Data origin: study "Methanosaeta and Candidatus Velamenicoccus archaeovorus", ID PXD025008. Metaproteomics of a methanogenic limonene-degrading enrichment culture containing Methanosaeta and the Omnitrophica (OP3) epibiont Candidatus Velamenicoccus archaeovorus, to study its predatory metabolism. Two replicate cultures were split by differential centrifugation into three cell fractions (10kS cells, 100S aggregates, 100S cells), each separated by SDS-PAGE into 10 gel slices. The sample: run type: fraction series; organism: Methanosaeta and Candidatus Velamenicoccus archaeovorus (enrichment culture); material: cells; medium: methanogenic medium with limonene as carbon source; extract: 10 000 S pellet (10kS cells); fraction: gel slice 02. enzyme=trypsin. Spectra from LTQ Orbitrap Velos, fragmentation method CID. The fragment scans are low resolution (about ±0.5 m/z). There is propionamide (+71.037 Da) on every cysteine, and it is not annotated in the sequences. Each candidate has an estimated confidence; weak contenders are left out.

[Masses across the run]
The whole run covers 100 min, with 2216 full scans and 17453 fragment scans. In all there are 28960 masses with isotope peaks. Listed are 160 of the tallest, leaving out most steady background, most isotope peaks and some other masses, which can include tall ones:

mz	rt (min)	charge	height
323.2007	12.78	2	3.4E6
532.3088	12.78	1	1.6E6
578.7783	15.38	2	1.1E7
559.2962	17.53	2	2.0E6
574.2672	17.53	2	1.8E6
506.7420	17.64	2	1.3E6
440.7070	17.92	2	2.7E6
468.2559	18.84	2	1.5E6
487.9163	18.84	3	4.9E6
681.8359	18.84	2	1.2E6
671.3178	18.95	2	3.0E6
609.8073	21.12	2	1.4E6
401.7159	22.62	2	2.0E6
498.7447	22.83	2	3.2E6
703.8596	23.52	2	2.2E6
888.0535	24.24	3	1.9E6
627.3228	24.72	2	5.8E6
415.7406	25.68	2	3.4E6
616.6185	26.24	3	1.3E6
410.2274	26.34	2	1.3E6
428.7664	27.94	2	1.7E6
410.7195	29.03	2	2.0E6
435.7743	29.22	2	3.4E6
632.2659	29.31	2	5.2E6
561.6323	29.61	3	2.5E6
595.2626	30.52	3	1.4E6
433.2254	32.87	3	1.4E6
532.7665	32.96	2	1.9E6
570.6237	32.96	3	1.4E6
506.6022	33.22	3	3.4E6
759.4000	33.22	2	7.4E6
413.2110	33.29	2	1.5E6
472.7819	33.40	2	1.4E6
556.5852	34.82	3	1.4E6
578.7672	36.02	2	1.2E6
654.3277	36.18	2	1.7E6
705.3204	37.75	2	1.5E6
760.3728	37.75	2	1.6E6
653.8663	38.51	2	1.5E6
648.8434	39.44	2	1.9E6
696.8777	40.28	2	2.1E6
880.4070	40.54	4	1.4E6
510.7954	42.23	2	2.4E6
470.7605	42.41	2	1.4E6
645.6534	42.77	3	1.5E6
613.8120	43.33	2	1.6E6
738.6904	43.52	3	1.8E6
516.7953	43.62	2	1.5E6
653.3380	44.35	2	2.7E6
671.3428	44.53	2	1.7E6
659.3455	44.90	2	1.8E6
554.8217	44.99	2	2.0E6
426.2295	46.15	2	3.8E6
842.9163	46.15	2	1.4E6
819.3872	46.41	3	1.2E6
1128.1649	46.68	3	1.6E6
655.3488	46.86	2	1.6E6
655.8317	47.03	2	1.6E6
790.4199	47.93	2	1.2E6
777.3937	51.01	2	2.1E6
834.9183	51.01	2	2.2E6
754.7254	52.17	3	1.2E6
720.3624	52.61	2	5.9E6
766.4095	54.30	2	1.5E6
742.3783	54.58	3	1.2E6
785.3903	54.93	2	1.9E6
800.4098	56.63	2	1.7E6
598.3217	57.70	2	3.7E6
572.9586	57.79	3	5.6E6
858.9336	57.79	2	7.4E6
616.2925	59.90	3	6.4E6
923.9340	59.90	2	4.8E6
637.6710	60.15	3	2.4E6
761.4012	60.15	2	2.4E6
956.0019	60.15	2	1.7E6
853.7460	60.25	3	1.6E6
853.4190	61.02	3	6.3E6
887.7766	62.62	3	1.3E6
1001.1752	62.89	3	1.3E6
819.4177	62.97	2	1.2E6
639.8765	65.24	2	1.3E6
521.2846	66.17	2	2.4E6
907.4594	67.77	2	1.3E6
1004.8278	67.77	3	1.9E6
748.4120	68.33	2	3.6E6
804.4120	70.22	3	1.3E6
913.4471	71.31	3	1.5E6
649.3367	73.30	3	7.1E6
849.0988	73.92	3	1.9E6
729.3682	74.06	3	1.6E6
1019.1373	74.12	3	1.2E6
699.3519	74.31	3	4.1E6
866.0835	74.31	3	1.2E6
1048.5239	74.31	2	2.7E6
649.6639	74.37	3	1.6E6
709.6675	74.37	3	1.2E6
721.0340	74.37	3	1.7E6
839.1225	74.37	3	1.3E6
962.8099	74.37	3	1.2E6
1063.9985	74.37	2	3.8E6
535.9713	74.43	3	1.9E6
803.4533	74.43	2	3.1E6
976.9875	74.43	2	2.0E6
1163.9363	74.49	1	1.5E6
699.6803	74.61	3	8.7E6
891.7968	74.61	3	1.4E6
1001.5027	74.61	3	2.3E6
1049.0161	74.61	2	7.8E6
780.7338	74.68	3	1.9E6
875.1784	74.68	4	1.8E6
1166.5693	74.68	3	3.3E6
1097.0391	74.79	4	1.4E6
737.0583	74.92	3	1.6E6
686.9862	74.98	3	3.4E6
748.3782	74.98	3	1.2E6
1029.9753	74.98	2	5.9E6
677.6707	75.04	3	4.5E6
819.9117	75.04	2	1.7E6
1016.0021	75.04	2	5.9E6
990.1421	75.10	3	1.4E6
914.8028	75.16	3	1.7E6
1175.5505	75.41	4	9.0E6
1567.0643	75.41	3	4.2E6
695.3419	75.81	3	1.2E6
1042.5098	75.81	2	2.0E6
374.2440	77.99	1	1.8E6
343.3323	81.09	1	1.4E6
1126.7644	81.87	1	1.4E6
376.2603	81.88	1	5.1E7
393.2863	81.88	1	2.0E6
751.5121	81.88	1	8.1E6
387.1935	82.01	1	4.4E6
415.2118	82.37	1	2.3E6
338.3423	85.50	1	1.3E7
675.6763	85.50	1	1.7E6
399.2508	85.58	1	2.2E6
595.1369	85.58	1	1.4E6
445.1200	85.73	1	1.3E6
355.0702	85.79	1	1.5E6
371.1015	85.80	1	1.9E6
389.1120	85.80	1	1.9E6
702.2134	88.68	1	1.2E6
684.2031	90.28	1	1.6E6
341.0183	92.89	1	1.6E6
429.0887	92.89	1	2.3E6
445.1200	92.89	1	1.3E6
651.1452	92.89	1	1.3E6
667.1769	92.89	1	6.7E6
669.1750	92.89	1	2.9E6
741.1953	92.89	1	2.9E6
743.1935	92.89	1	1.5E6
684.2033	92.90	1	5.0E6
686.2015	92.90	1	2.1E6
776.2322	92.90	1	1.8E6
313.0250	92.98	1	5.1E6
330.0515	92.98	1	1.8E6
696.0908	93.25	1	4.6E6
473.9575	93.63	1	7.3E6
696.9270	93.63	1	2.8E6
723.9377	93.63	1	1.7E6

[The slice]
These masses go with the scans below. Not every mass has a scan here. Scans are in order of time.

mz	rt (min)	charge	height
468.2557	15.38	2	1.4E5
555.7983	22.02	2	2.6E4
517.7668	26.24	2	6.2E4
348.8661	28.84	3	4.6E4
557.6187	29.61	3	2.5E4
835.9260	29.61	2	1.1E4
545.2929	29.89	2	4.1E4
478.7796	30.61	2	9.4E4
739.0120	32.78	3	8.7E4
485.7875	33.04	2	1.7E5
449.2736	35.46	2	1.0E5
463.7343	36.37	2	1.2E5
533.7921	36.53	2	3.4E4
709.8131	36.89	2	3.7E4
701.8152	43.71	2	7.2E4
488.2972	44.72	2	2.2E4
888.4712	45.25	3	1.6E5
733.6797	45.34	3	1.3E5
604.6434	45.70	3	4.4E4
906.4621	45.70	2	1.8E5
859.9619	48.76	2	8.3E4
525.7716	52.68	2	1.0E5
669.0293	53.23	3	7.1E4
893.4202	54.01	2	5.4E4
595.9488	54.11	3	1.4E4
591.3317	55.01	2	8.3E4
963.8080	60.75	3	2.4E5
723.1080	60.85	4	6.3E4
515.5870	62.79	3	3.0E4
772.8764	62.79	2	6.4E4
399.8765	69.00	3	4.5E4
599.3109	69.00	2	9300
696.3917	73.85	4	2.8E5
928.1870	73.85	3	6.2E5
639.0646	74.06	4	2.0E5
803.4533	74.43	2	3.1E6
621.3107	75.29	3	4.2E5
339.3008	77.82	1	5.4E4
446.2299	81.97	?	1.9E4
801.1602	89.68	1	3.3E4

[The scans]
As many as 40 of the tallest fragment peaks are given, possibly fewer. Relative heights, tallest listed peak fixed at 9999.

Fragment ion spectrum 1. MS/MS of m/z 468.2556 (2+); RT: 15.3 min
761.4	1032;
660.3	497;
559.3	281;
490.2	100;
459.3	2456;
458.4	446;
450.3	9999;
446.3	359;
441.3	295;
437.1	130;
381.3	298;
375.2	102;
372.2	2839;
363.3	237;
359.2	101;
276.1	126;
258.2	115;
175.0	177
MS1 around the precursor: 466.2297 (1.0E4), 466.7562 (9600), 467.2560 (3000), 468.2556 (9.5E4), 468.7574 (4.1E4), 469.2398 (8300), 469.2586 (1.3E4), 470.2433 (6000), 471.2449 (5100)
Candidate sequences: {"SSTTLAVEK": 0.99}
Annotated peaks: 375.2 = y3, 446.3 = y4, 559.3 = y5, 761.4 = y7, 381.3 = y7++, 490.2 = b5, 372.2 = y7-H2O++, 359.2 = b4-H2O, 459.3 = precursor-H2O++

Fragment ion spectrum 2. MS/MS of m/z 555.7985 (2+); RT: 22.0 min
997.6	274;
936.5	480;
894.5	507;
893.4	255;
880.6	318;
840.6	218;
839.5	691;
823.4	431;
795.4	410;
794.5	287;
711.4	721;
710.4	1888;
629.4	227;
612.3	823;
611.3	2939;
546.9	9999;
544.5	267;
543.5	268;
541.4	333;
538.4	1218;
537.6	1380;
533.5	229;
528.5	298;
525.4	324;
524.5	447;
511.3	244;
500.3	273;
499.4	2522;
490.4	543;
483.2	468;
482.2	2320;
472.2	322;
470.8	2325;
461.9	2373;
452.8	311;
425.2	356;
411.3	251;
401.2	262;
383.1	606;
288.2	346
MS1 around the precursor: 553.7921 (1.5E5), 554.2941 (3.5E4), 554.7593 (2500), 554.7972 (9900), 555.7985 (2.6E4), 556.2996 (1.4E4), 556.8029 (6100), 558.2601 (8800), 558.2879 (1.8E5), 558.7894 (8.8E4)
Candidate sequences: {"IGTEVEGHLR": 0.99}
Annotated peaks: 288.2 = y2, 425.2 = y3, 482.2 = y4, 611.3 = y5, 710.4 = y6, 839.5 = y7, 470.8 = y8++, 997.6 = y9, 499.4 = y9++, 401.2 = b4, 500.3 = b5, 629.4 = b6, 823.4 = b8, 936.5 = b9, 461.9 = y8-H2O++, 383.1 = b4-H2O, 795.4 = a8, 546.9 = precursor-H2O++, 483.2 = y4 isotope, 612.3 = y5 isotope, 711.4 = y6 isotope, 840.6 = y7 isotope

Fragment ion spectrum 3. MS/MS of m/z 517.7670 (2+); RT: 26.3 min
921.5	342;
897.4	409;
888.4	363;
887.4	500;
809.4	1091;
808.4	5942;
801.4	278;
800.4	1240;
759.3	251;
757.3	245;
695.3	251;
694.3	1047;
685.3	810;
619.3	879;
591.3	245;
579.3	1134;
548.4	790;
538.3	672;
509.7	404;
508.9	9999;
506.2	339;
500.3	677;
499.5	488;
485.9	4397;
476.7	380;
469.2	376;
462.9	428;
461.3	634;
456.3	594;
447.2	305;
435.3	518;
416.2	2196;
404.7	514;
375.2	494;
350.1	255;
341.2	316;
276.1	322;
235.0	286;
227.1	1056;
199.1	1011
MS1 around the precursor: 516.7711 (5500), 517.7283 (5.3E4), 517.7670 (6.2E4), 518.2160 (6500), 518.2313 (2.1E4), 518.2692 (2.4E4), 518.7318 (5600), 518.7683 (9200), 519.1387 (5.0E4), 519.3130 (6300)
Candidate sequences: {"ILNDYPGSR": 0.99}
Annotated peaks: 416.2 = y4, 579.3 = y5, 694.3 = y6, 808.4 = y7, 404.7 = y7++, 921.5 = y8, 461.3 = y8++, 227.1 = b2, 341.2 = b3, 456.3 = b4, 619.3 = b5, 199.1 = a2, 508.9 = precursor-H2O++, 695.3 = y6 isotope, 809.4 = y7 isotope

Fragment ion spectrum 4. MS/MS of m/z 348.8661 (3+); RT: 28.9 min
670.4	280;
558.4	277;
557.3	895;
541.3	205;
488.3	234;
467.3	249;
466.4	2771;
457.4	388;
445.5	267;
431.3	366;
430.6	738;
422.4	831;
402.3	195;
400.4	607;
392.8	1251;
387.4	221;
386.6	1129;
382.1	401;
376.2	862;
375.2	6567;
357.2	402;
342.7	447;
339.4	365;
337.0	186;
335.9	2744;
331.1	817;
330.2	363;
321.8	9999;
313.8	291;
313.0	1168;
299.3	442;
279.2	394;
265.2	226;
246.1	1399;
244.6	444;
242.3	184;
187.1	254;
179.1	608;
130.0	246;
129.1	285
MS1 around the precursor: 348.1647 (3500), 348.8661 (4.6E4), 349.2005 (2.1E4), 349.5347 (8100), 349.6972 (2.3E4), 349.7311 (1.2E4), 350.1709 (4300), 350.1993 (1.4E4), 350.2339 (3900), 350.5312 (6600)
Candidate sequences: {"LKEWIEAR": 0.99}
Annotated peaks: 246.1 = y2, 375.2 = y3, 488.3 = y4, 244.6 = y4++, 466.4 = y7++, 242.3 = b2, 557.3 = b4, 279.2 = b4++, 670.4 = b5, 335.9 = b5++, 400.4 = b6++, 357.2 = y3-H2O, 376.2 = y3 isotope, 558.4 = b4 isotope

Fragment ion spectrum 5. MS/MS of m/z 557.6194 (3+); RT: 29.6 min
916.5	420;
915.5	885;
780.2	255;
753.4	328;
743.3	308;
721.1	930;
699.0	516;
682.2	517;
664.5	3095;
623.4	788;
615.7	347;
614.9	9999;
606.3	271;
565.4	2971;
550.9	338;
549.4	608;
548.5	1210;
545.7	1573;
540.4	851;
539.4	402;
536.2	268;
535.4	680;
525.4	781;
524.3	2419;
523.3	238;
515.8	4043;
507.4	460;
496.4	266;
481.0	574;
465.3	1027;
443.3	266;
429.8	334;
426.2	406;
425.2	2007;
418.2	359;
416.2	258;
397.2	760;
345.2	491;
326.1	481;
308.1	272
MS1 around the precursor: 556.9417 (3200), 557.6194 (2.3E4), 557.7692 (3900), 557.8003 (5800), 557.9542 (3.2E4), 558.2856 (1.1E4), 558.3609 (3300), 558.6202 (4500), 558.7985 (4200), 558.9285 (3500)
Candidate sequences: {"ETIVVVTADHSTPCK": 0.99}
Annotated peaks: 418.2 = y3, 606.3 = y5, 743.3 = y6, 429.8 = y7++, 465.3 = y8++, 515.8 = y9++, 565.4 = y10++, 614.9 = y11++, 664.5 = y12++, 721.1 = y13++, 443.3 = b4, 326.1 = b3-H2O, 425.2 = b4-H2O, 623.4 = b6-H2O, 524.3 = b5-H2O or b10-H2O++, 426.2 = b4-H2O isotope

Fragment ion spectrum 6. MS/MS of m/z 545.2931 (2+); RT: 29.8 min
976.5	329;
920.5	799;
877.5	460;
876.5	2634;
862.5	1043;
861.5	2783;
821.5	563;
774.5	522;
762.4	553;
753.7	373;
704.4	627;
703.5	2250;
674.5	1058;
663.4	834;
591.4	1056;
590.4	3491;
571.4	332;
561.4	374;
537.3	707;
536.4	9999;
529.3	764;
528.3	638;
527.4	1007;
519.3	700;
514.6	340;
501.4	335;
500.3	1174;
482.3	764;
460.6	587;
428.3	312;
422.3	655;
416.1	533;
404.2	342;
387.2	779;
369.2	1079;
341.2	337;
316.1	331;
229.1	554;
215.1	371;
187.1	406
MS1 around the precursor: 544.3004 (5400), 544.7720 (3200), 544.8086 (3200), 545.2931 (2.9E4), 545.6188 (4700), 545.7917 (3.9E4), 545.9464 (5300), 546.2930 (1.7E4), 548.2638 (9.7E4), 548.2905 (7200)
Candidate sequences: {"IDSAIADGSIK": 0.99}
Annotated peaks: 404.2 = y4, 519.3 = y5, 590.4 = y6, 703.5 = y7, 774.5 = y8, 861.5 = y9, 976.5 = y10, 229.1 = b2, 316.1 = b3, 500.3 = b5, 571.4 = b6, 369.2 = b4-H2O, 482.3 = b5-H2O, 536.4 = precursor-H2O++, 591.4 = y6 isotope, 704.4 = y7 isotope, 862.5 = y9 isotope

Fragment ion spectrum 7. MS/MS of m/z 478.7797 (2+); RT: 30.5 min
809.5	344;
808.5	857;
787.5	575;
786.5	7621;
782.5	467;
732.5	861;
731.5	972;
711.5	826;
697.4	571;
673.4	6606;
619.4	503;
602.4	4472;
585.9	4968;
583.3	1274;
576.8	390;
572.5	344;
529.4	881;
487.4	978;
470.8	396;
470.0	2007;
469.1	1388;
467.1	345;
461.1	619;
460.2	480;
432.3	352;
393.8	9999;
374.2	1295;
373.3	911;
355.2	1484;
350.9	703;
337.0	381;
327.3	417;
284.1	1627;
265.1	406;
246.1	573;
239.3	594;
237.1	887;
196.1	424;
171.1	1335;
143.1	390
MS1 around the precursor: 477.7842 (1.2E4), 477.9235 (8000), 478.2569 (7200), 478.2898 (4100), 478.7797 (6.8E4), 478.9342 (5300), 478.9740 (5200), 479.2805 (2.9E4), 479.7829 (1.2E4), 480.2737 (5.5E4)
Candidate sequences: {"AVIADLQAR": 0.99}
Annotated peaks: 246.1 = y2, 374.2 = y3, 487.4 = y4, 602.4 = y5, 673.4 = y6, 786.5 = y7, 393.8 = y7++, 171.1 = b2, 284.1 = b3, 355.2 = b4, 583.3 = b6, 711.5 = b7, 782.5 = b8, 143.1 = a2, 327.3 = a4, 470.0 = precursor-H2O++, 787.5 = y7 isotope

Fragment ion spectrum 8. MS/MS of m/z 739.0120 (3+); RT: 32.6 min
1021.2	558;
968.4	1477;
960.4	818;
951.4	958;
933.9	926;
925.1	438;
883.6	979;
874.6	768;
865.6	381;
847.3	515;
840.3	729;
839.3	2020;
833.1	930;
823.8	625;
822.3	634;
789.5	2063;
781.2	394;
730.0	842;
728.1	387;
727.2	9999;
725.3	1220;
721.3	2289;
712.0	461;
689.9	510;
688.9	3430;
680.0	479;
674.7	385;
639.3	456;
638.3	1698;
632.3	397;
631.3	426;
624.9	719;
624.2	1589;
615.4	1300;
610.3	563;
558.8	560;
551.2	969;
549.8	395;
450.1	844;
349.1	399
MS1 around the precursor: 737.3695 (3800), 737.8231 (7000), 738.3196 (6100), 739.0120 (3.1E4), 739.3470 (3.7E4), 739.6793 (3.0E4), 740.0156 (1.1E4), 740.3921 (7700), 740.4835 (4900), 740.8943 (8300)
Candidate sequences: {"IAEM(ox)KEEISSLENSSTTCR": 0.99}
Annotated peaks: 349.1 = y2, 450.1 = y3, 551.2 = y4, 638.3 = y5, 725.3 = y6, 839.3 = y7, 968.4 = y8, 847.3 = b7, 960.4 = b8, 624.2 = b11++, 688.9 = b12++, 789.5 = b14++, 833.1 = b15++, 883.6 = b16++, 933.9 = b17++, 822.3 = y7-NH3, 558.8 = b10-H2O++, 615.4 = b11-H2O++, 951.4 = y16++ or y8-NH3, 639.3 = y5 isotope, 840.3 = y7 isotope

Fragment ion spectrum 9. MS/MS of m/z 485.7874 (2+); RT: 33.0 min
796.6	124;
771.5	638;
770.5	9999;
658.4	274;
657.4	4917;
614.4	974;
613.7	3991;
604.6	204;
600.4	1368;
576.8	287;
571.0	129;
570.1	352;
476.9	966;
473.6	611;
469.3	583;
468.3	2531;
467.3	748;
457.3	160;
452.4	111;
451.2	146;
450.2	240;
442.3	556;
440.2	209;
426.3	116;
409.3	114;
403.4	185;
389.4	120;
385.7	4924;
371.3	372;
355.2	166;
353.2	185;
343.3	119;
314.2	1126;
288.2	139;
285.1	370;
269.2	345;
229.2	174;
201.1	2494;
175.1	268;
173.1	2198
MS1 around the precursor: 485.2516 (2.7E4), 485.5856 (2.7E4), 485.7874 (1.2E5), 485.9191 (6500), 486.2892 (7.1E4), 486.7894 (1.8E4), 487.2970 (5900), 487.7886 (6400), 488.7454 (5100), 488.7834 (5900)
Candidate sequences: {"SILGNPTIR": 0.99}
Annotated peaks: 175.1 = y1, 600.4 = y5, 657.4 = y6, 770.5 = y7, 385.7 = y7++, 442.3 = y8++, 201.1 = b2, 314.2 = b3, 467.3 = b5-H2O, 173.1 = a2, 468.3 = b5-NH3 or y4-H2O, 476.9 = precursor-H2O++, 658.4 = y6 isotope, 771.5 = y7 isotope

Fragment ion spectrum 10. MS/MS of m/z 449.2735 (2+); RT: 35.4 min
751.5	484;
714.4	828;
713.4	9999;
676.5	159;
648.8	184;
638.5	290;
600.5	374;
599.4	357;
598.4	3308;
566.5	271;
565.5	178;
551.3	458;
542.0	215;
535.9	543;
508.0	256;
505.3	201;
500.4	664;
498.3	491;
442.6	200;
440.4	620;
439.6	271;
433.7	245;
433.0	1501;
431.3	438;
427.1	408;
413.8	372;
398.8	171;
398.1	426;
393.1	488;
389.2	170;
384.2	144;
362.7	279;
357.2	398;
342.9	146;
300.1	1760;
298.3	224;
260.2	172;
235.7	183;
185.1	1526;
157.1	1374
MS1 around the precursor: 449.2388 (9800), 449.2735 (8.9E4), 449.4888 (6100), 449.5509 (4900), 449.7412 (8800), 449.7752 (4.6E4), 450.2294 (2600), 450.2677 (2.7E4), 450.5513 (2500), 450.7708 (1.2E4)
Candidate sequences: {"ALDPQILK": 0.99}
Annotated peaks: 260.2 = y2, 598.4 = y5, 713.4 = y6, 357.2 = y6++, 413.8 = y7++, 185.1 = b2, 300.1 = b3, 751.5 = b7, 157.1 = a2, 440.4 = precursor-H2O++, 599.4 = y5 isotope, 714.4 = y6 isotope

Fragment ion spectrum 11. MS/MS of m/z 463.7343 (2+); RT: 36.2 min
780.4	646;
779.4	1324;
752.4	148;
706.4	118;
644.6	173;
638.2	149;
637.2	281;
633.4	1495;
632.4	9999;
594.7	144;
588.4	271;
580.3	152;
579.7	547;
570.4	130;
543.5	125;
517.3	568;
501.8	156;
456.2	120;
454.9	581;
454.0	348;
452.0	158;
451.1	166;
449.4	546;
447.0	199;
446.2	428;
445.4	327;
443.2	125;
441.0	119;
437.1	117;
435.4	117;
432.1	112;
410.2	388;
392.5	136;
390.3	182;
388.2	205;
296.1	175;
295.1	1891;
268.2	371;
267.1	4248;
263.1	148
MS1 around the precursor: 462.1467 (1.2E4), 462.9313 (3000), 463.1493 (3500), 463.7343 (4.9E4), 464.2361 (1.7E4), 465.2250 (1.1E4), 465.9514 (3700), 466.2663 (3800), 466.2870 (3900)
Candidate sequences: {"FFDEQIK": 0.99}
Annotated peaks: 388.2 = y3, 517.3 = y4, 632.4 = y5, 779.4 = y6, 295.1 = b2, 410.2 = b3, 780.4 = b6, 267.1 = a2, 454.9 = precursor-H2O++, 633.4 = y5 isotope

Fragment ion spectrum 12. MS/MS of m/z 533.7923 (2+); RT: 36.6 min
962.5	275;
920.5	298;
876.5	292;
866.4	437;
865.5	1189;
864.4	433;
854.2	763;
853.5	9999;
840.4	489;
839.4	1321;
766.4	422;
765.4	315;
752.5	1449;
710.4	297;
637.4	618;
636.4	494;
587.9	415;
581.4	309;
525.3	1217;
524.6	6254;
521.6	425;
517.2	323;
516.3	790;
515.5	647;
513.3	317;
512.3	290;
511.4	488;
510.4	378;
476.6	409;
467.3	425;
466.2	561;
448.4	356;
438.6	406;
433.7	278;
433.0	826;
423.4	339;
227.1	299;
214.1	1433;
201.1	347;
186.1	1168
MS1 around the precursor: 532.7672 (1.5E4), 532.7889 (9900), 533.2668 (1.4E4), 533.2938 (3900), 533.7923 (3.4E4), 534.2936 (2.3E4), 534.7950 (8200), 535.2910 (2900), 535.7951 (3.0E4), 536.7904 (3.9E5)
Candidate sequences: {"NVTSELYLK": 0.99}
Annotated peaks: 423.4 = y3, 752.5 = y6, 853.5 = y7, 214.1 = b2, 920.5 = b8, 513.3 = b5-H2O, 186.1 = a2, 524.6 = precursor-H2O++

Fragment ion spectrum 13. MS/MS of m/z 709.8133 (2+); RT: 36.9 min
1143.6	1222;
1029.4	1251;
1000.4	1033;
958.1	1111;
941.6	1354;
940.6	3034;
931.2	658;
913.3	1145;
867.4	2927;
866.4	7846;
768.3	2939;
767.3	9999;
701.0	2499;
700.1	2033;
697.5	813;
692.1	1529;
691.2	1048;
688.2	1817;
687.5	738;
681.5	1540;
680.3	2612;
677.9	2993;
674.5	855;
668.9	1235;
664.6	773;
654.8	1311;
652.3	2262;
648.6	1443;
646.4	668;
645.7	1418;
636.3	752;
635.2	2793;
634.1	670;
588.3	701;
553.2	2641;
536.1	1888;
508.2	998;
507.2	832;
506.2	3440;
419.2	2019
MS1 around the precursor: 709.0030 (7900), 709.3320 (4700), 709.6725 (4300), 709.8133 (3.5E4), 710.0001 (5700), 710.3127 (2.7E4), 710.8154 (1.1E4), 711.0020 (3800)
Candidate sequences: {"AGM(ox)NYVSCSPFR": 0.99}
Annotated peaks: 419.2 = y3, 506.2 = y4, 680.3 = y5, 767.3 = y6, 866.4 = y7, 1029.4 = y8, 1143.6 = y9, 645.7 = y10++, 674.5 = y11++, 553.2 = b5, 652.3 = b6, 913.3 = b8, 1000.4 = b9, 536.1 = b5-NH3, 634.1 = b6-H2O, 635.2 = b6-NH3, 701.0 = precursor-H2O++, 507.2 = y4 isotope, 636.3 = b6-NH3 isotope, 768.3 = y6 isotope, 867.4 = y7 isotope

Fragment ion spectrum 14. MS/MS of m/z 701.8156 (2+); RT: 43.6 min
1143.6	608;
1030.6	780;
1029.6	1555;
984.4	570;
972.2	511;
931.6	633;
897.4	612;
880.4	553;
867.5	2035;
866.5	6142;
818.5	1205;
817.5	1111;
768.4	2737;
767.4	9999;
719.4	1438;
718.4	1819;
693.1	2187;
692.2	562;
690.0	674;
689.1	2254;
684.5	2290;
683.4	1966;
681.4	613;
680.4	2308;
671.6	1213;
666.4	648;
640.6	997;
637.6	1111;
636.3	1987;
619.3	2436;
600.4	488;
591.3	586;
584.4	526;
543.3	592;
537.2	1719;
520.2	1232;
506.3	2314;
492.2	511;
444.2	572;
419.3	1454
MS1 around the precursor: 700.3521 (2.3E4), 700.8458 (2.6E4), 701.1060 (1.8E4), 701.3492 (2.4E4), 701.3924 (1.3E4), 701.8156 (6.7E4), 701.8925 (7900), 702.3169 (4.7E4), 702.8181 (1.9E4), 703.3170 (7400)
Against scan 13, the neutral mass is about 16.00 Da lighter. Recurring here: scan 13's y3, y4, y5, y6, y7, y8 and y9. Moved by the same mass, divided by the ion's charge: scan 13's b5 to 537.2, b6 to 636.3, b8 to 897.4, b9 to 984.4, y11++ to 666.4.
Candidate sequences: {"AGMNYVSCSPFR": 0.99}
Annotated peaks: 419.3 = y3, 506.3 = y4, 680.4 = y5, 767.4 = y6, 866.5 = y7, 1029.6 = y8, 1143.6 = y9, 666.4 = y11++, 537.2 = b5, 636.3 = b6, 897.4 = b8, 984.4 = b9, 520.2 = b5-NH3, 619.3 = b6-NH3, 880.4 = b8-NH3, 693.1 = precursor-H2O++, 681.4 = y5 isotope, 768.4 = y6 isotope, 867.5 = y7 isotope, 1030.6 = y8 isotope

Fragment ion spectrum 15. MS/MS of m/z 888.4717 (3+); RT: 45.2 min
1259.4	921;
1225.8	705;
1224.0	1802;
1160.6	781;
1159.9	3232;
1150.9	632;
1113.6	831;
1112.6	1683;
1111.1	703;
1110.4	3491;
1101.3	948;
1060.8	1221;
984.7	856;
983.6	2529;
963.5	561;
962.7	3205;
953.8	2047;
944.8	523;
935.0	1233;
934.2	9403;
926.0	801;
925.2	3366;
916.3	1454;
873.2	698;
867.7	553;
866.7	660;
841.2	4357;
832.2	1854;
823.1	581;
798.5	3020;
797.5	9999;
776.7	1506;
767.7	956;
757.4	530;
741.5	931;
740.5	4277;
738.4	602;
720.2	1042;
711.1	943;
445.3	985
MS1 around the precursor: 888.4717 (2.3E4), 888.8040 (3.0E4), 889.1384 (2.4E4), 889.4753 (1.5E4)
Candidate sequences: unidentified

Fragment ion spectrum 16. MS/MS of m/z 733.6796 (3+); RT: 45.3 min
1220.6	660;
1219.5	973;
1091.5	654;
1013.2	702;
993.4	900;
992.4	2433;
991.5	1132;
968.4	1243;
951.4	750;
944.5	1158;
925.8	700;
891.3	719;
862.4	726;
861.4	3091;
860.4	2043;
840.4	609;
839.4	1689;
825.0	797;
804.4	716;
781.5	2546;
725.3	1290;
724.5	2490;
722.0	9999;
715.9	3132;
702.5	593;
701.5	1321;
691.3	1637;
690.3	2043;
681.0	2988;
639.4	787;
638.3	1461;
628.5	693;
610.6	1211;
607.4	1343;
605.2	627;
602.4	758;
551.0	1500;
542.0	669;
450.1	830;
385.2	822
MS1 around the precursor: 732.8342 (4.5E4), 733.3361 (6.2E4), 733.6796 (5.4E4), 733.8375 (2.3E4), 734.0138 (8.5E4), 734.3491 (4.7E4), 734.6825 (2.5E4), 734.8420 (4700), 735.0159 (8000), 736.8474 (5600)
Compared with scan 8, this peptide measures about 16.00 Da lighter. Recurring here: that scan's y3, y5, y6, y7 and y8. Shifted by that mass, divided by the ion's charge: scan 8's b8 to 944.5, b12++ to 681.0, b14++ to 781.5, b15++ to 825.0, b17++ to 925.8.
Candidate sequences: {"IAEMKEEISSLENSSTTCR": 0.99}
Annotated peaks: 450.1 = y3, 638.3 = y5, 725.3 = y6, 839.4 = y7, 968.4 = y8, 628.5 = y11++, 944.5 = b8, 681.0 = b12++, 781.5 = b14++, 825.0 = b15++, 925.8 = b17++, 1013.2 = b18++, 951.4 = y8-NH3, 607.4 = b11-H2O++, 639.4 = y5 isotope, 840.4 = y7 isotope

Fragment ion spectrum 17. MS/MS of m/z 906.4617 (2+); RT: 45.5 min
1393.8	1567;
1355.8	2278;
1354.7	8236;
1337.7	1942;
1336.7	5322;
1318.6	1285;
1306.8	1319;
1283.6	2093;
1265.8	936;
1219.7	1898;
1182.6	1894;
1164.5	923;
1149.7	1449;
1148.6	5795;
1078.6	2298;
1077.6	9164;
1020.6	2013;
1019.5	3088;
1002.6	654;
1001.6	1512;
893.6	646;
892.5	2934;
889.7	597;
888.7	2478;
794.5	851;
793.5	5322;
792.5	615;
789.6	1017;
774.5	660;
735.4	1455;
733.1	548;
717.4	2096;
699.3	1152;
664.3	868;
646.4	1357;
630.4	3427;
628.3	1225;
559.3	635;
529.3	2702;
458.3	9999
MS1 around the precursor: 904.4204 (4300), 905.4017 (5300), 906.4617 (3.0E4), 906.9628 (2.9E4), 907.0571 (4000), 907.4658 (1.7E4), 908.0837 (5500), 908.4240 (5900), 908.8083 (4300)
Candidate sequences: {"SFLASSAAGQVYTAPVDK": 0.99}
Annotated peaks: 458.3 = y4, 529.3 = y5, 630.4 = y6, 793.5 = y7, 892.5 = y8, 1077.6 = y10, 1148.6 = y11, 1219.7 = y12, 1306.8 = y13, 1393.8 = y14, 733.1 = y15++, 789.6 = y16++, 664.3 = b7, 735.4 = b8, 792.5 = b9, 1019.5 = b11, 1182.6 = b12, 1283.6 = b13, 1354.7 = b14, 646.4 = b7-H2O, 717.4 = b8-H2O, 774.5 = b9-H2O, 1001.6 = b11-H2O, 1164.5 = b12-H2O, 1336.7 = b14-H2O, 794.5 = y7 isotope, 893.6 = y8 isotope, 1078.6 = y10 isotope, 1149.7 = y11 isotope, 1355.8 = b14 isotope

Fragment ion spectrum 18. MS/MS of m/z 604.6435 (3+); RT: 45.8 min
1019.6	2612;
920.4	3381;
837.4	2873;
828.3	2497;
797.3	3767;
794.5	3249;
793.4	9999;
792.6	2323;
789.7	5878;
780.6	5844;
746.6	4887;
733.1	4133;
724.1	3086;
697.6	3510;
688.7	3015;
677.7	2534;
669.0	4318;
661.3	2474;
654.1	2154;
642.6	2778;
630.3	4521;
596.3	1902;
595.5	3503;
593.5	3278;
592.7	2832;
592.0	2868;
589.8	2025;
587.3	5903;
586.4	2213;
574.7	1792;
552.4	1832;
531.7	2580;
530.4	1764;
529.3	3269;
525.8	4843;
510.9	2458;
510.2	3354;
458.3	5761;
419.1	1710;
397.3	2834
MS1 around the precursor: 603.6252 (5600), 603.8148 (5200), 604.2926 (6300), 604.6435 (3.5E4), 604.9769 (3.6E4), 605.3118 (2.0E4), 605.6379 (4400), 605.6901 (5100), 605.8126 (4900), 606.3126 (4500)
The same neutral mass as scan 17, in a different charge state and at about the same time. Recurring here: scan 17's b11, y4, y5, y6, y7, y15++ and y16++.
Candidate sequences: {"SFLASSAAGQVYTAPVDK": 0.99}
Annotated peaks: 458.3 = y4, 529.3 = y5, 630.3 = y6, 793.4 = y7, 510.9 = y9++, 574.7 = y11++, 654.1 = y13++, 697.6 = y14++, 733.1 = y15++, 789.7 = y16++, 419.1 = b4, 920.4 = b10, 1019.6 = b11, 510.2 = b11++, 592.0 = b12++, 642.6 = b13++, 677.7 = b14++, 669.0 = b14-H2O++, 794.5 = y7 isotope

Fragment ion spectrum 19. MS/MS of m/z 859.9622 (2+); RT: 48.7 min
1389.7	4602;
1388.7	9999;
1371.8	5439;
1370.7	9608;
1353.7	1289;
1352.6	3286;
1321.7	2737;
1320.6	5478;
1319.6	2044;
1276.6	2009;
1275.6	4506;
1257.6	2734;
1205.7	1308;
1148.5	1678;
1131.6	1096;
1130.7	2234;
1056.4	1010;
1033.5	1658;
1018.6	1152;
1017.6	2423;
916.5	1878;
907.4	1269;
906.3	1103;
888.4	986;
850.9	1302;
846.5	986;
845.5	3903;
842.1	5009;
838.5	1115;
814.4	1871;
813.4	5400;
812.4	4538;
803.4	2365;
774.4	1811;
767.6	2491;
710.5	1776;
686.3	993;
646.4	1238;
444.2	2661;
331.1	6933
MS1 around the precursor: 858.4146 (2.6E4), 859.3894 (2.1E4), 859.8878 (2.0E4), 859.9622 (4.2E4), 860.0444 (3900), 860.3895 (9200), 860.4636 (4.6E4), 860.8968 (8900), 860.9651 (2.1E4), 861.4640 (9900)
Candidate sequences: {"SETASILTAAQTTIPSK": 0.99}
Annotated peaks: 331.1 = y3, 444.2 = y4, 646.4 = y6, 774.4 = y7, 845.5 = y8, 916.5 = y9, 1017.6 = y10, 1130.7 = y11, 803.4 = b8, 1275.6 = b13, 1388.7 = b14, 1056.4 = b11-NH3, 1257.6 = b13-H2O, 1370.7 = b14-H2O, 850.9 = precursor-H2O++, 846.5 = y8 isotope, 1018.6 = y10 isotope, 1131.6 = y11 isotope, 1276.6 = b13 isotope, 1371.8 = b14-H2O isotope, 1389.7 = b14 isotope

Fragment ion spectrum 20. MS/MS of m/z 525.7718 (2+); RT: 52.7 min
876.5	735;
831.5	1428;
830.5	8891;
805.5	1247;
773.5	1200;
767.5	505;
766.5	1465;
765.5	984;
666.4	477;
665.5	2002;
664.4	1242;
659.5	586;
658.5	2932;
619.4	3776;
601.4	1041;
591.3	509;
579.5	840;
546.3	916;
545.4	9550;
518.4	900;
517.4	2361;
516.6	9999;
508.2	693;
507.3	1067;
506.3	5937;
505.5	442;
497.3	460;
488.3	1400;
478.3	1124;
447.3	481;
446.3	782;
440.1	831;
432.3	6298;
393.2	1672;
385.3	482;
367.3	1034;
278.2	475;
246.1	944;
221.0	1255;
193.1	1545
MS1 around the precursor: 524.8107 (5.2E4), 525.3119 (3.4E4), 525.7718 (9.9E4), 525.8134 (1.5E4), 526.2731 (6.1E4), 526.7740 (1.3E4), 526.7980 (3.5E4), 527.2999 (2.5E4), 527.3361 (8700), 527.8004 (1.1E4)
Candidate sequences: {"GYGDIIWAR": 0.99}
Annotated peaks: 246.1 = y2, 432.3 = y3, 545.4 = y4, 658.5 = y5, 773.5 = y6, 830.5 = y7, 497.3 = y8++, 221.0 = b2, 278.2 = b3, 393.2 = b4, 506.3 = b5, 619.4 = b6, 805.5 = b7, 876.5 = b8, 488.3 = b5-H2O, 601.4 = b6-H2O, 193.1 = a2, 478.3 = a5, 591.3 = a6, 516.6 = precursor-H2O++, 507.3 = b5 isotope, 546.3 = y4 isotope, 659.5 = y5 isotope, 831.5 = y7 isotope

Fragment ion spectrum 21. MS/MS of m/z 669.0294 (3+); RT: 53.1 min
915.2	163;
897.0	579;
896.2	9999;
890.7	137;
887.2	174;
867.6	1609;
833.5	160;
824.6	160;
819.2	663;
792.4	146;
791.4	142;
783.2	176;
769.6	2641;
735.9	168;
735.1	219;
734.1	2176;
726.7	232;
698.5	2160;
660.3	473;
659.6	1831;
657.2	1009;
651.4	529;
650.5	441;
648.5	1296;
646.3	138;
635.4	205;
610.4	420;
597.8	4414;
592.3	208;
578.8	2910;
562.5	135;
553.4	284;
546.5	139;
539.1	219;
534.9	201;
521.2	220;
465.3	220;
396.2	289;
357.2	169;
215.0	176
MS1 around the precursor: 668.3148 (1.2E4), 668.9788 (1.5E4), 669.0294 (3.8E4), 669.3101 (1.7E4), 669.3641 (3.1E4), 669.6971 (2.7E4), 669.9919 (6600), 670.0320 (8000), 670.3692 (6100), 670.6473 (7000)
Candidate sequences: {"TLGPVAAPTEVHFVNDLPK": 0.90}
Annotated peaks: 534.9 = y9++, 698.5 = y12++, 734.1 = y13++, 769.6 = y14++, 819.2 = y15++, 867.6 = y16++, 896.2 = y17++, 597.8 = y17+++, 635.4 = y18+++, 610.4 = b7, 521.2 = b6-H2O

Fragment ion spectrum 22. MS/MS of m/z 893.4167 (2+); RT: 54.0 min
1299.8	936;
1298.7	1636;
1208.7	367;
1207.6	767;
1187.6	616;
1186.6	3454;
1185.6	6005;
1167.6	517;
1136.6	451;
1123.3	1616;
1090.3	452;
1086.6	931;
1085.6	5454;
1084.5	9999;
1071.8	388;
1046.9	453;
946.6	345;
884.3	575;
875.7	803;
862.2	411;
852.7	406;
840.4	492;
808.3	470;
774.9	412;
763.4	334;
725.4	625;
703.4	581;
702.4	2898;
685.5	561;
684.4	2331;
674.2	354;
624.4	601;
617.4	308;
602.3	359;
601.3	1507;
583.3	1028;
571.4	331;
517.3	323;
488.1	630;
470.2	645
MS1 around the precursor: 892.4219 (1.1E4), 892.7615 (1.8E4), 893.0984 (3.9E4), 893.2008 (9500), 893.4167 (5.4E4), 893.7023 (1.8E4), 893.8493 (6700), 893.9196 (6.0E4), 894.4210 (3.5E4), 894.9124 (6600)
Candidate sequences: {"AADTEITPFDTGSFASR": 0.90}
Annotated peaks: 624.4 = y6, 725.4 = y7, 840.4 = y8, 1084.5 = y10, 1185.6 = y11, 1298.7 = y12, 488.1 = b5, 601.3 = b6, 702.4 = b7, 946.6 = b9, 1167.6 = y11-H2O, 470.2 = b5-H2O, 583.3 = b6-H2O, 684.4 = b7-H2O, 602.3 = b6 isotope, 685.5 = b7-H2O isotope, 703.4 = b7 isotope, 1085.6 = y10 isotope, 1186.6 = y11 isotope, 1299.8 = y12 isotope

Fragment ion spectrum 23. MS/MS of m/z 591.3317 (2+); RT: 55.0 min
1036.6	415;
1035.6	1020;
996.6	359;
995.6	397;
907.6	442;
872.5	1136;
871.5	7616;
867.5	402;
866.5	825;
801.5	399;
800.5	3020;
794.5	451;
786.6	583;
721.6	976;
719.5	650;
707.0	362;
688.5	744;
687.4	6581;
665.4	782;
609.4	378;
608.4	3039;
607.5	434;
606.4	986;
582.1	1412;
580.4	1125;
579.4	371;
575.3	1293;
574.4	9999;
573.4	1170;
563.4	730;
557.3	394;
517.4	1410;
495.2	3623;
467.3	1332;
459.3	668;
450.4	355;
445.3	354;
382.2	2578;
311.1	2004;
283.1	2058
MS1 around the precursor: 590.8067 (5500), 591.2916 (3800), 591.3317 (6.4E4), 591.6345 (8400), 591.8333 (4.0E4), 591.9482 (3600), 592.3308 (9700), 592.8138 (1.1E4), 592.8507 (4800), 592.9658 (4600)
Candidate sequences: {"FYALIGELQK": 0.99}
Annotated peaks: 517.4 = y4, 574.4 = y5, 687.4 = y6, 800.5 = y7, 871.5 = y8, 311.1 = b2, 382.2 = b3, 495.2 = b4, 608.4 = b5, 665.4 = b6, 794.5 = b7, 907.6 = b8, 1035.6 = b9, 557.3 = y5-NH3, 283.1 = a2, 467.3 = a4, 580.4 = a5, 582.1 = precursor-H2O++, 575.3 = y5 isotope, 609.4 = b5 isotope, 688.5 = y6 isotope, 801.5 = y7 isotope, 872.5 = y8 isotope, 1036.6 = b9 isotope

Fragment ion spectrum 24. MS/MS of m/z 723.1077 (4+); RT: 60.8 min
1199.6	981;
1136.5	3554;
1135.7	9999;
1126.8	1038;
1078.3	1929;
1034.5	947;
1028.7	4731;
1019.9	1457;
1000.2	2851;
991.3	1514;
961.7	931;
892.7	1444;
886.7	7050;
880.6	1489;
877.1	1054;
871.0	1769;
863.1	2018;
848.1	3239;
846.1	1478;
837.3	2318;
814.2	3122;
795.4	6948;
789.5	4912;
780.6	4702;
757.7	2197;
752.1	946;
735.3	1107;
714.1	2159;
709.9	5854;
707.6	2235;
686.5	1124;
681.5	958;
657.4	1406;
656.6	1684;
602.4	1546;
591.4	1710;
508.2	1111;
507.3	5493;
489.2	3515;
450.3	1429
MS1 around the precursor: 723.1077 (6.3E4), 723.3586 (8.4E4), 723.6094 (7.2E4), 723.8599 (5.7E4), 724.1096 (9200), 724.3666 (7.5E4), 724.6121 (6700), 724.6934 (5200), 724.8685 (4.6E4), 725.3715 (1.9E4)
Candidate sequences: {"LTATDGQTYTFITDNDKIGVDLGTSSR": 0.90}
Annotated peaks: 450.3 = y4, 507.3 = y5, 735.3 = y7, 681.5 = y13++, 789.5 = y15++, 846.1 = y16++, 892.7 = y25+++, 1199.6 = b11, 707.6 = b13++, 1000.2 = b18++, 1028.7 = b19++, 1078.3 = b20++, 1135.7 = b21++, 1034.5 = b10-H2O, 1126.8 = b21-H2O++, 508.2 = y5 isotope

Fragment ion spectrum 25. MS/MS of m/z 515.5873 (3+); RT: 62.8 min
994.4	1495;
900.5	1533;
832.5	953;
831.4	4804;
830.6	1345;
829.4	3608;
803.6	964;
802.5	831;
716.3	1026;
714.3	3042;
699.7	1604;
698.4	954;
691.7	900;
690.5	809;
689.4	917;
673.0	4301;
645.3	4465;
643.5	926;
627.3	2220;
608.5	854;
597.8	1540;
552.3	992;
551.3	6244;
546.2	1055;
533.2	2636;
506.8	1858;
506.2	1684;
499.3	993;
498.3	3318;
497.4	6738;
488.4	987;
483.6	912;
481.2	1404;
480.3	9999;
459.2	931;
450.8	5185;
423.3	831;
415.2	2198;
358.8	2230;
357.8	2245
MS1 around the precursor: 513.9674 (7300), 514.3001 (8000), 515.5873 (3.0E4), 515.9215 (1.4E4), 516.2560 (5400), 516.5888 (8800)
Candidate sequences: {"SLEESVADYAGYLK": 0.99}
Annotated peaks: 423.3 = y3, 480.3 = y4, 551.3 = y5, 714.3 = y6, 357.8 = y6++, 829.4 = y7, 415.2 = y7++, 900.5 = y8, 450.8 = y8++, 608.5 = y11++, 673.0 = y12++, 459.2 = b4, 546.2 = b5, 645.3 = b6, 716.3 = b7, 831.4 = b8, 994.4 = b9, 643.5 = b12++, 699.7 = b13++, 627.3 = b6-H2O, 533.2 = b10++ or y5-H2O, 481.2 = y4 isotope, 552.3 = y5 isotope, 830.6 = y7 isotope, 832.5 = b8 isotope

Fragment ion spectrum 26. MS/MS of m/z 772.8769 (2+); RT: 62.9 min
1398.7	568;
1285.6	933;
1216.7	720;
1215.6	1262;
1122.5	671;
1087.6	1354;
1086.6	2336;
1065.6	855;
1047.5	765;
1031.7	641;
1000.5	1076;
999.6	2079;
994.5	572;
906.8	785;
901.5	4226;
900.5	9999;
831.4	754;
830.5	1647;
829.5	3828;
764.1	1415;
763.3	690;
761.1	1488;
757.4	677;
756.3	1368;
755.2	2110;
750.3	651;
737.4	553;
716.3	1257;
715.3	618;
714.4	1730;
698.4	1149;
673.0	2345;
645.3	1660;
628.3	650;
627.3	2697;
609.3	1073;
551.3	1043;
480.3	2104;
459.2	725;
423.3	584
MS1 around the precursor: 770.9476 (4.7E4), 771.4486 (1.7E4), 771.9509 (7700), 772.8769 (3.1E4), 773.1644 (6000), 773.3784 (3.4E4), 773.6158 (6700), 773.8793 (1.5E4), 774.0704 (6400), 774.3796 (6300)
Same neutral mass as scan 25, in a different charge state and at about the same time. Recurring here: scan 25's b9, y3, y4, y5, y6, y7, y8 and y12++.
Candidate sequences: {"SLEESVADYAGYLK": 0.99}
Annotated peaks: 423.3 = y3, 480.3 = y4, 551.3 = y5, 714.4 = y6, 829.5 = y7, 900.5 = y8, 999.6 = y9, 1086.6 = y10, 1215.6 = y11, 673.0 = y12++, 459.2 = b4, 645.3 = b6, 716.3 = b7, 994.5 = b9, 1065.6 = b10, 1122.5 = b11, 1285.6 = b12, 1398.7 = b13, 627.3 = b6-H2O, 698.4 = b7-H2O, 1047.5 = b10-H2O, 764.1 = precursor-H2O++, 715.3 = y6 isotope, 830.5 = y7 isotope, 901.5 = y8 isotope, 1000.5 = y9 isotope, 1087.6 = y10 isotope, 1216.7 = y11 isotope

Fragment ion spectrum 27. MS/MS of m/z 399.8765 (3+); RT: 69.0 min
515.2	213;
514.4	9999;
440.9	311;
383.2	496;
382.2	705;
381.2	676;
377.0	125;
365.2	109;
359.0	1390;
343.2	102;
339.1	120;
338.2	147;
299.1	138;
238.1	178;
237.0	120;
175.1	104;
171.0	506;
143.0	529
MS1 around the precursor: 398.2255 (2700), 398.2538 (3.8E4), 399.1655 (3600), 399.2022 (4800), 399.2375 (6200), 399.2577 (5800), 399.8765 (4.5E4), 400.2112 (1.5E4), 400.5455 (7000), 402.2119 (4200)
Candidate sequences: {"GLFDFLDDKK": 0.90}
Annotated peaks: 440.9 = y7++, 514.4 = y8++, 381.2 = y9+++, 171.0 = b2, 143.0 = a2

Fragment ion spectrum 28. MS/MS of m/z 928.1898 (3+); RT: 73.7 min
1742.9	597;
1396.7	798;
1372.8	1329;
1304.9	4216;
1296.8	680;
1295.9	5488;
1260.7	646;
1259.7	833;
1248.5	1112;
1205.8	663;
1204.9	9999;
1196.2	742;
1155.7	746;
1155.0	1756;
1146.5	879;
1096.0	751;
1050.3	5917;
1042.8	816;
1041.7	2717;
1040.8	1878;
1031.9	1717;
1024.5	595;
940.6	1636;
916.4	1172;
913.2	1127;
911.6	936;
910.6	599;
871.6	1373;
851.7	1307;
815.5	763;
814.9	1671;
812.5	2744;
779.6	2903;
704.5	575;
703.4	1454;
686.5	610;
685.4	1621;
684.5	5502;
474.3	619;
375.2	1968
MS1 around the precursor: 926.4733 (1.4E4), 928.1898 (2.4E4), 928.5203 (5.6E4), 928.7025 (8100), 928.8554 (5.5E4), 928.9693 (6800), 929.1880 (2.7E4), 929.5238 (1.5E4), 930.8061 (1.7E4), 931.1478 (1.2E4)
Candidate sequences: {"LVFSQQPSSTAIINAALTQQPIVSIR": 0.90}
Annotated peaks: 375.2 = y3, 474.3 = y4, 684.5 = y6, 812.5 = y7, 940.6 = y8, 1041.7 = y9, 1040.8 = y20++, 703.4 = b6, 1146.5 = b11, 1259.7 = b12, 1372.8 = b13, 779.6 = b15++, 814.9 = b16++, 871.6 = b17++, 1050.3 = b20++, 1155.0 = b22++, 1204.9 = b23++, 1248.5 = b24++, 1304.9 = b25++, 1024.5 = y9-NH3, 1031.9 = y20-H2O++, 913.2 = b18-H2O++, 1295.9 = b25-H2O++, 685.4 = y6 isotope, 704.5 = b6 isotope, 1042.8 = y9 isotope, 1260.7 = b12 isotope

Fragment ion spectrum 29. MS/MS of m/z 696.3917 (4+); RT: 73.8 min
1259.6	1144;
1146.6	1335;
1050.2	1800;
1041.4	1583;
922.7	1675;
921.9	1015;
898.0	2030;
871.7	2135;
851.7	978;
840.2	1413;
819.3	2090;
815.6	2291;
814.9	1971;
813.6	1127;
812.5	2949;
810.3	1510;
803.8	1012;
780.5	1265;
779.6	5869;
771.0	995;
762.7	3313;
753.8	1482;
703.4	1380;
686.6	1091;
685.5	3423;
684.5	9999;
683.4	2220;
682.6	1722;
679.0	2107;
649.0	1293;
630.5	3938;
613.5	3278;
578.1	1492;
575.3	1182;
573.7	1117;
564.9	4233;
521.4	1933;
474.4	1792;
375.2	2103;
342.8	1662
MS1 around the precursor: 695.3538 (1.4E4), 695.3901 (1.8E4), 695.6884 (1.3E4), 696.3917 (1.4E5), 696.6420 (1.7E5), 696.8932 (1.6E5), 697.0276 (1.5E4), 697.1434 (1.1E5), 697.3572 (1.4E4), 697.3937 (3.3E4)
The same neutral mass as scan 28, in a different charge state and at about the same time. Recurring here: scan 28's b15++, b16++, b17++, b20++, y3, y4, y6 and y7.
Candidate sequences: {"LVFSQQPSSTAIINAALTQQPIVSIR": 0.90}
Annotated peaks: 375.2 = y3, 474.4 = y4, 684.5 = y6, 342.8 = y6++, 812.5 = y7, 521.4 = y9++, 578.1 = y10++, 613.5 = y11++, 649.0 = y12++, 762.7 = y14++, 819.3 = y15++, 575.3 = b5, 703.4 = b6, 1146.6 = b11, 1259.6 = b12, 630.5 = b12++, 779.6 = b15++, 814.9 = b16++, 871.7 = b17++, 921.9 = b18++, 1050.2 = b20++, 685.5 = y6 isotope, 813.6 = y7 isotope

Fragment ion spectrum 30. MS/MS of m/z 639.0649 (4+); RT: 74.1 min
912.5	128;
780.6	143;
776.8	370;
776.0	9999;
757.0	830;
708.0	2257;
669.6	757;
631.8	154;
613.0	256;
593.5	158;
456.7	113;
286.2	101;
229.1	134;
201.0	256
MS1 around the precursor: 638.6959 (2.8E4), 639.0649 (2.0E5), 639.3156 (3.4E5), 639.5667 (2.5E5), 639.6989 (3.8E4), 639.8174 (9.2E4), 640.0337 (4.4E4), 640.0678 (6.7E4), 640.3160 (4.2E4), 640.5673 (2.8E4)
Candidate sequences: {"DIGFDLDYDYIRPYIHPDGIR": 0.90}
Annotated peaks: 708.0 = y17+++, 757.0 = y18+++, 776.0 = y19+++, 229.1 = b2, 286.2 = b3, 201.0 = a2

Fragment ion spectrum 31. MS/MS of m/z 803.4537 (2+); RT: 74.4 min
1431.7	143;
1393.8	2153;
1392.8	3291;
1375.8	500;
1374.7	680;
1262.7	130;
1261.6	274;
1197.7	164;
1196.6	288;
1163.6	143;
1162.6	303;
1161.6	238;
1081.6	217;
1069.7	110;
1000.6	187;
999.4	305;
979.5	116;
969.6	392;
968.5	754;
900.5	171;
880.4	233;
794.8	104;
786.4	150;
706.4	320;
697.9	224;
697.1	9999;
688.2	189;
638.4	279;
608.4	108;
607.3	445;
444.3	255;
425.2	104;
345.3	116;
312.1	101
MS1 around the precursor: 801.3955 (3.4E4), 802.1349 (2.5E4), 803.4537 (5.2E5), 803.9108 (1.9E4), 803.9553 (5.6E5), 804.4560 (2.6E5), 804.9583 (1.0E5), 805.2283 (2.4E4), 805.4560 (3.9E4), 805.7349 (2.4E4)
Candidate sequences: not identified

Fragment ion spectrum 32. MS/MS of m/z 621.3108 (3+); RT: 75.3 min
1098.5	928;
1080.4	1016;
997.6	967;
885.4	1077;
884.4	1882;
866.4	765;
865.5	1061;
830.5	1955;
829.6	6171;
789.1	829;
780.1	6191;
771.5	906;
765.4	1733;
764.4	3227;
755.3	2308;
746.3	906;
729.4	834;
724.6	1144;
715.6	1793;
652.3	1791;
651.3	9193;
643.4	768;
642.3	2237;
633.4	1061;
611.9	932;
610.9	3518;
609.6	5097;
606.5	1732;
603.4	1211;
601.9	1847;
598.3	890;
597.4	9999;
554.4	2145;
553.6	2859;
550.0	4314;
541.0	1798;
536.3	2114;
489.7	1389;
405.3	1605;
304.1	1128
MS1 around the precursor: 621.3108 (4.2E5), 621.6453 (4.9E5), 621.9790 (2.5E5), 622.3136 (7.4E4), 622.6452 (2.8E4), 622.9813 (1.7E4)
Candidate sequences: {"GEVEQVLELTLDMTER": 0.99}
Annotated peaks: 304.1 = y2, 405.3 = y3, 536.3 = y4, 651.3 = y5, 764.4 = y6, 865.5 = y7, 489.7 = y8++, 610.9 = y10++, 724.6 = y12++, 789.1 = y13++, 642.3 = b6, 755.3 = b7, 884.4 = b8, 997.6 = b9, 1098.5 = b10, 550.0 = b10++, 606.5 = b11++, 729.4 = b13++, 780.1 = b14++, 746.3 = y6-H2O, 601.9 = y10-H2O++, 829.6 = y14-H2O++, 541.0 = b10-H2O++, 597.4 = b11-H2O++, 643.4 = b6 isotope, 652.3 = y5 isotope, 765.4 = y6 isotope, 885.4 = b8 isotope

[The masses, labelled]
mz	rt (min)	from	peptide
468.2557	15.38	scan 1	SSTTLAVEK
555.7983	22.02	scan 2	IGTEVEGHLR
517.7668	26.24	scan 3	ILNDYPGSR
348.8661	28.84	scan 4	LKEWIEAR
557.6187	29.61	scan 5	ETIVVVTADHSTPCK
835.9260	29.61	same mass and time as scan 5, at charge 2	ETIVVVTADHSTPCK
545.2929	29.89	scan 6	IDSAIADGSIK
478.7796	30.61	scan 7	AVIADLQAR
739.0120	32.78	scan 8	IAEM(ox)KEEISSLENSSTTCR
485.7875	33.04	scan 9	SILGNPTIR
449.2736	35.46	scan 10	ALDPQILK
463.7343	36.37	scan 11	FFDEQIK
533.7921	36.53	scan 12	NVTSELYLK
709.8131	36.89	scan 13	AGM(ox)NYVSCSPFR
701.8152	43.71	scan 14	AGMNYVSCSPFR
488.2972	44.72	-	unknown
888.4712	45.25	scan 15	unknown
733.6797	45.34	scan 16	IAEMKEEISSLENSSTTCR
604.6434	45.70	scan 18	SFLASSAAGQVYTAPVDK
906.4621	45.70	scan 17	SFLASSAAGQVYTAPVDK
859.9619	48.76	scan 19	SETASILTAAQTTIPSK
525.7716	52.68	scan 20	GYGDIIWAR
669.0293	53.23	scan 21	TLGPVAAPTEVHFVNDLPK
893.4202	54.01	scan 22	AADTEITPFDTGSFASR
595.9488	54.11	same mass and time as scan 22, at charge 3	AADTEITPFDTGSFASR
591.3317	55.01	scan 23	FYALIGELQK
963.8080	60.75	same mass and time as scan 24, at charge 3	LTATDGQTYTFITDNDKIGVDLGTSSR
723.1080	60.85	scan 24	LTATDGQTYTFITDNDKIGVDLGTSSR
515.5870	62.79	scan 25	SLEESVADYAGYLK
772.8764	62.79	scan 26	SLEESVADYAGYLK
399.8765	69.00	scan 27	GLFDFLDDKK
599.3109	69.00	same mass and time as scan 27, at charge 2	GLFDFLDDKK
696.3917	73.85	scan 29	LVFSQQPSSTAIINAALTQQPIVSIR
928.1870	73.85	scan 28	LVFSQQPSSTAIINAALTQQPIVSIR
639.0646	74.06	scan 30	DIGFDLDYDYIRPYIHPDGIR
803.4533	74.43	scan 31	unknown
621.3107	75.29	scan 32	GEVEQVLELTLDMTER
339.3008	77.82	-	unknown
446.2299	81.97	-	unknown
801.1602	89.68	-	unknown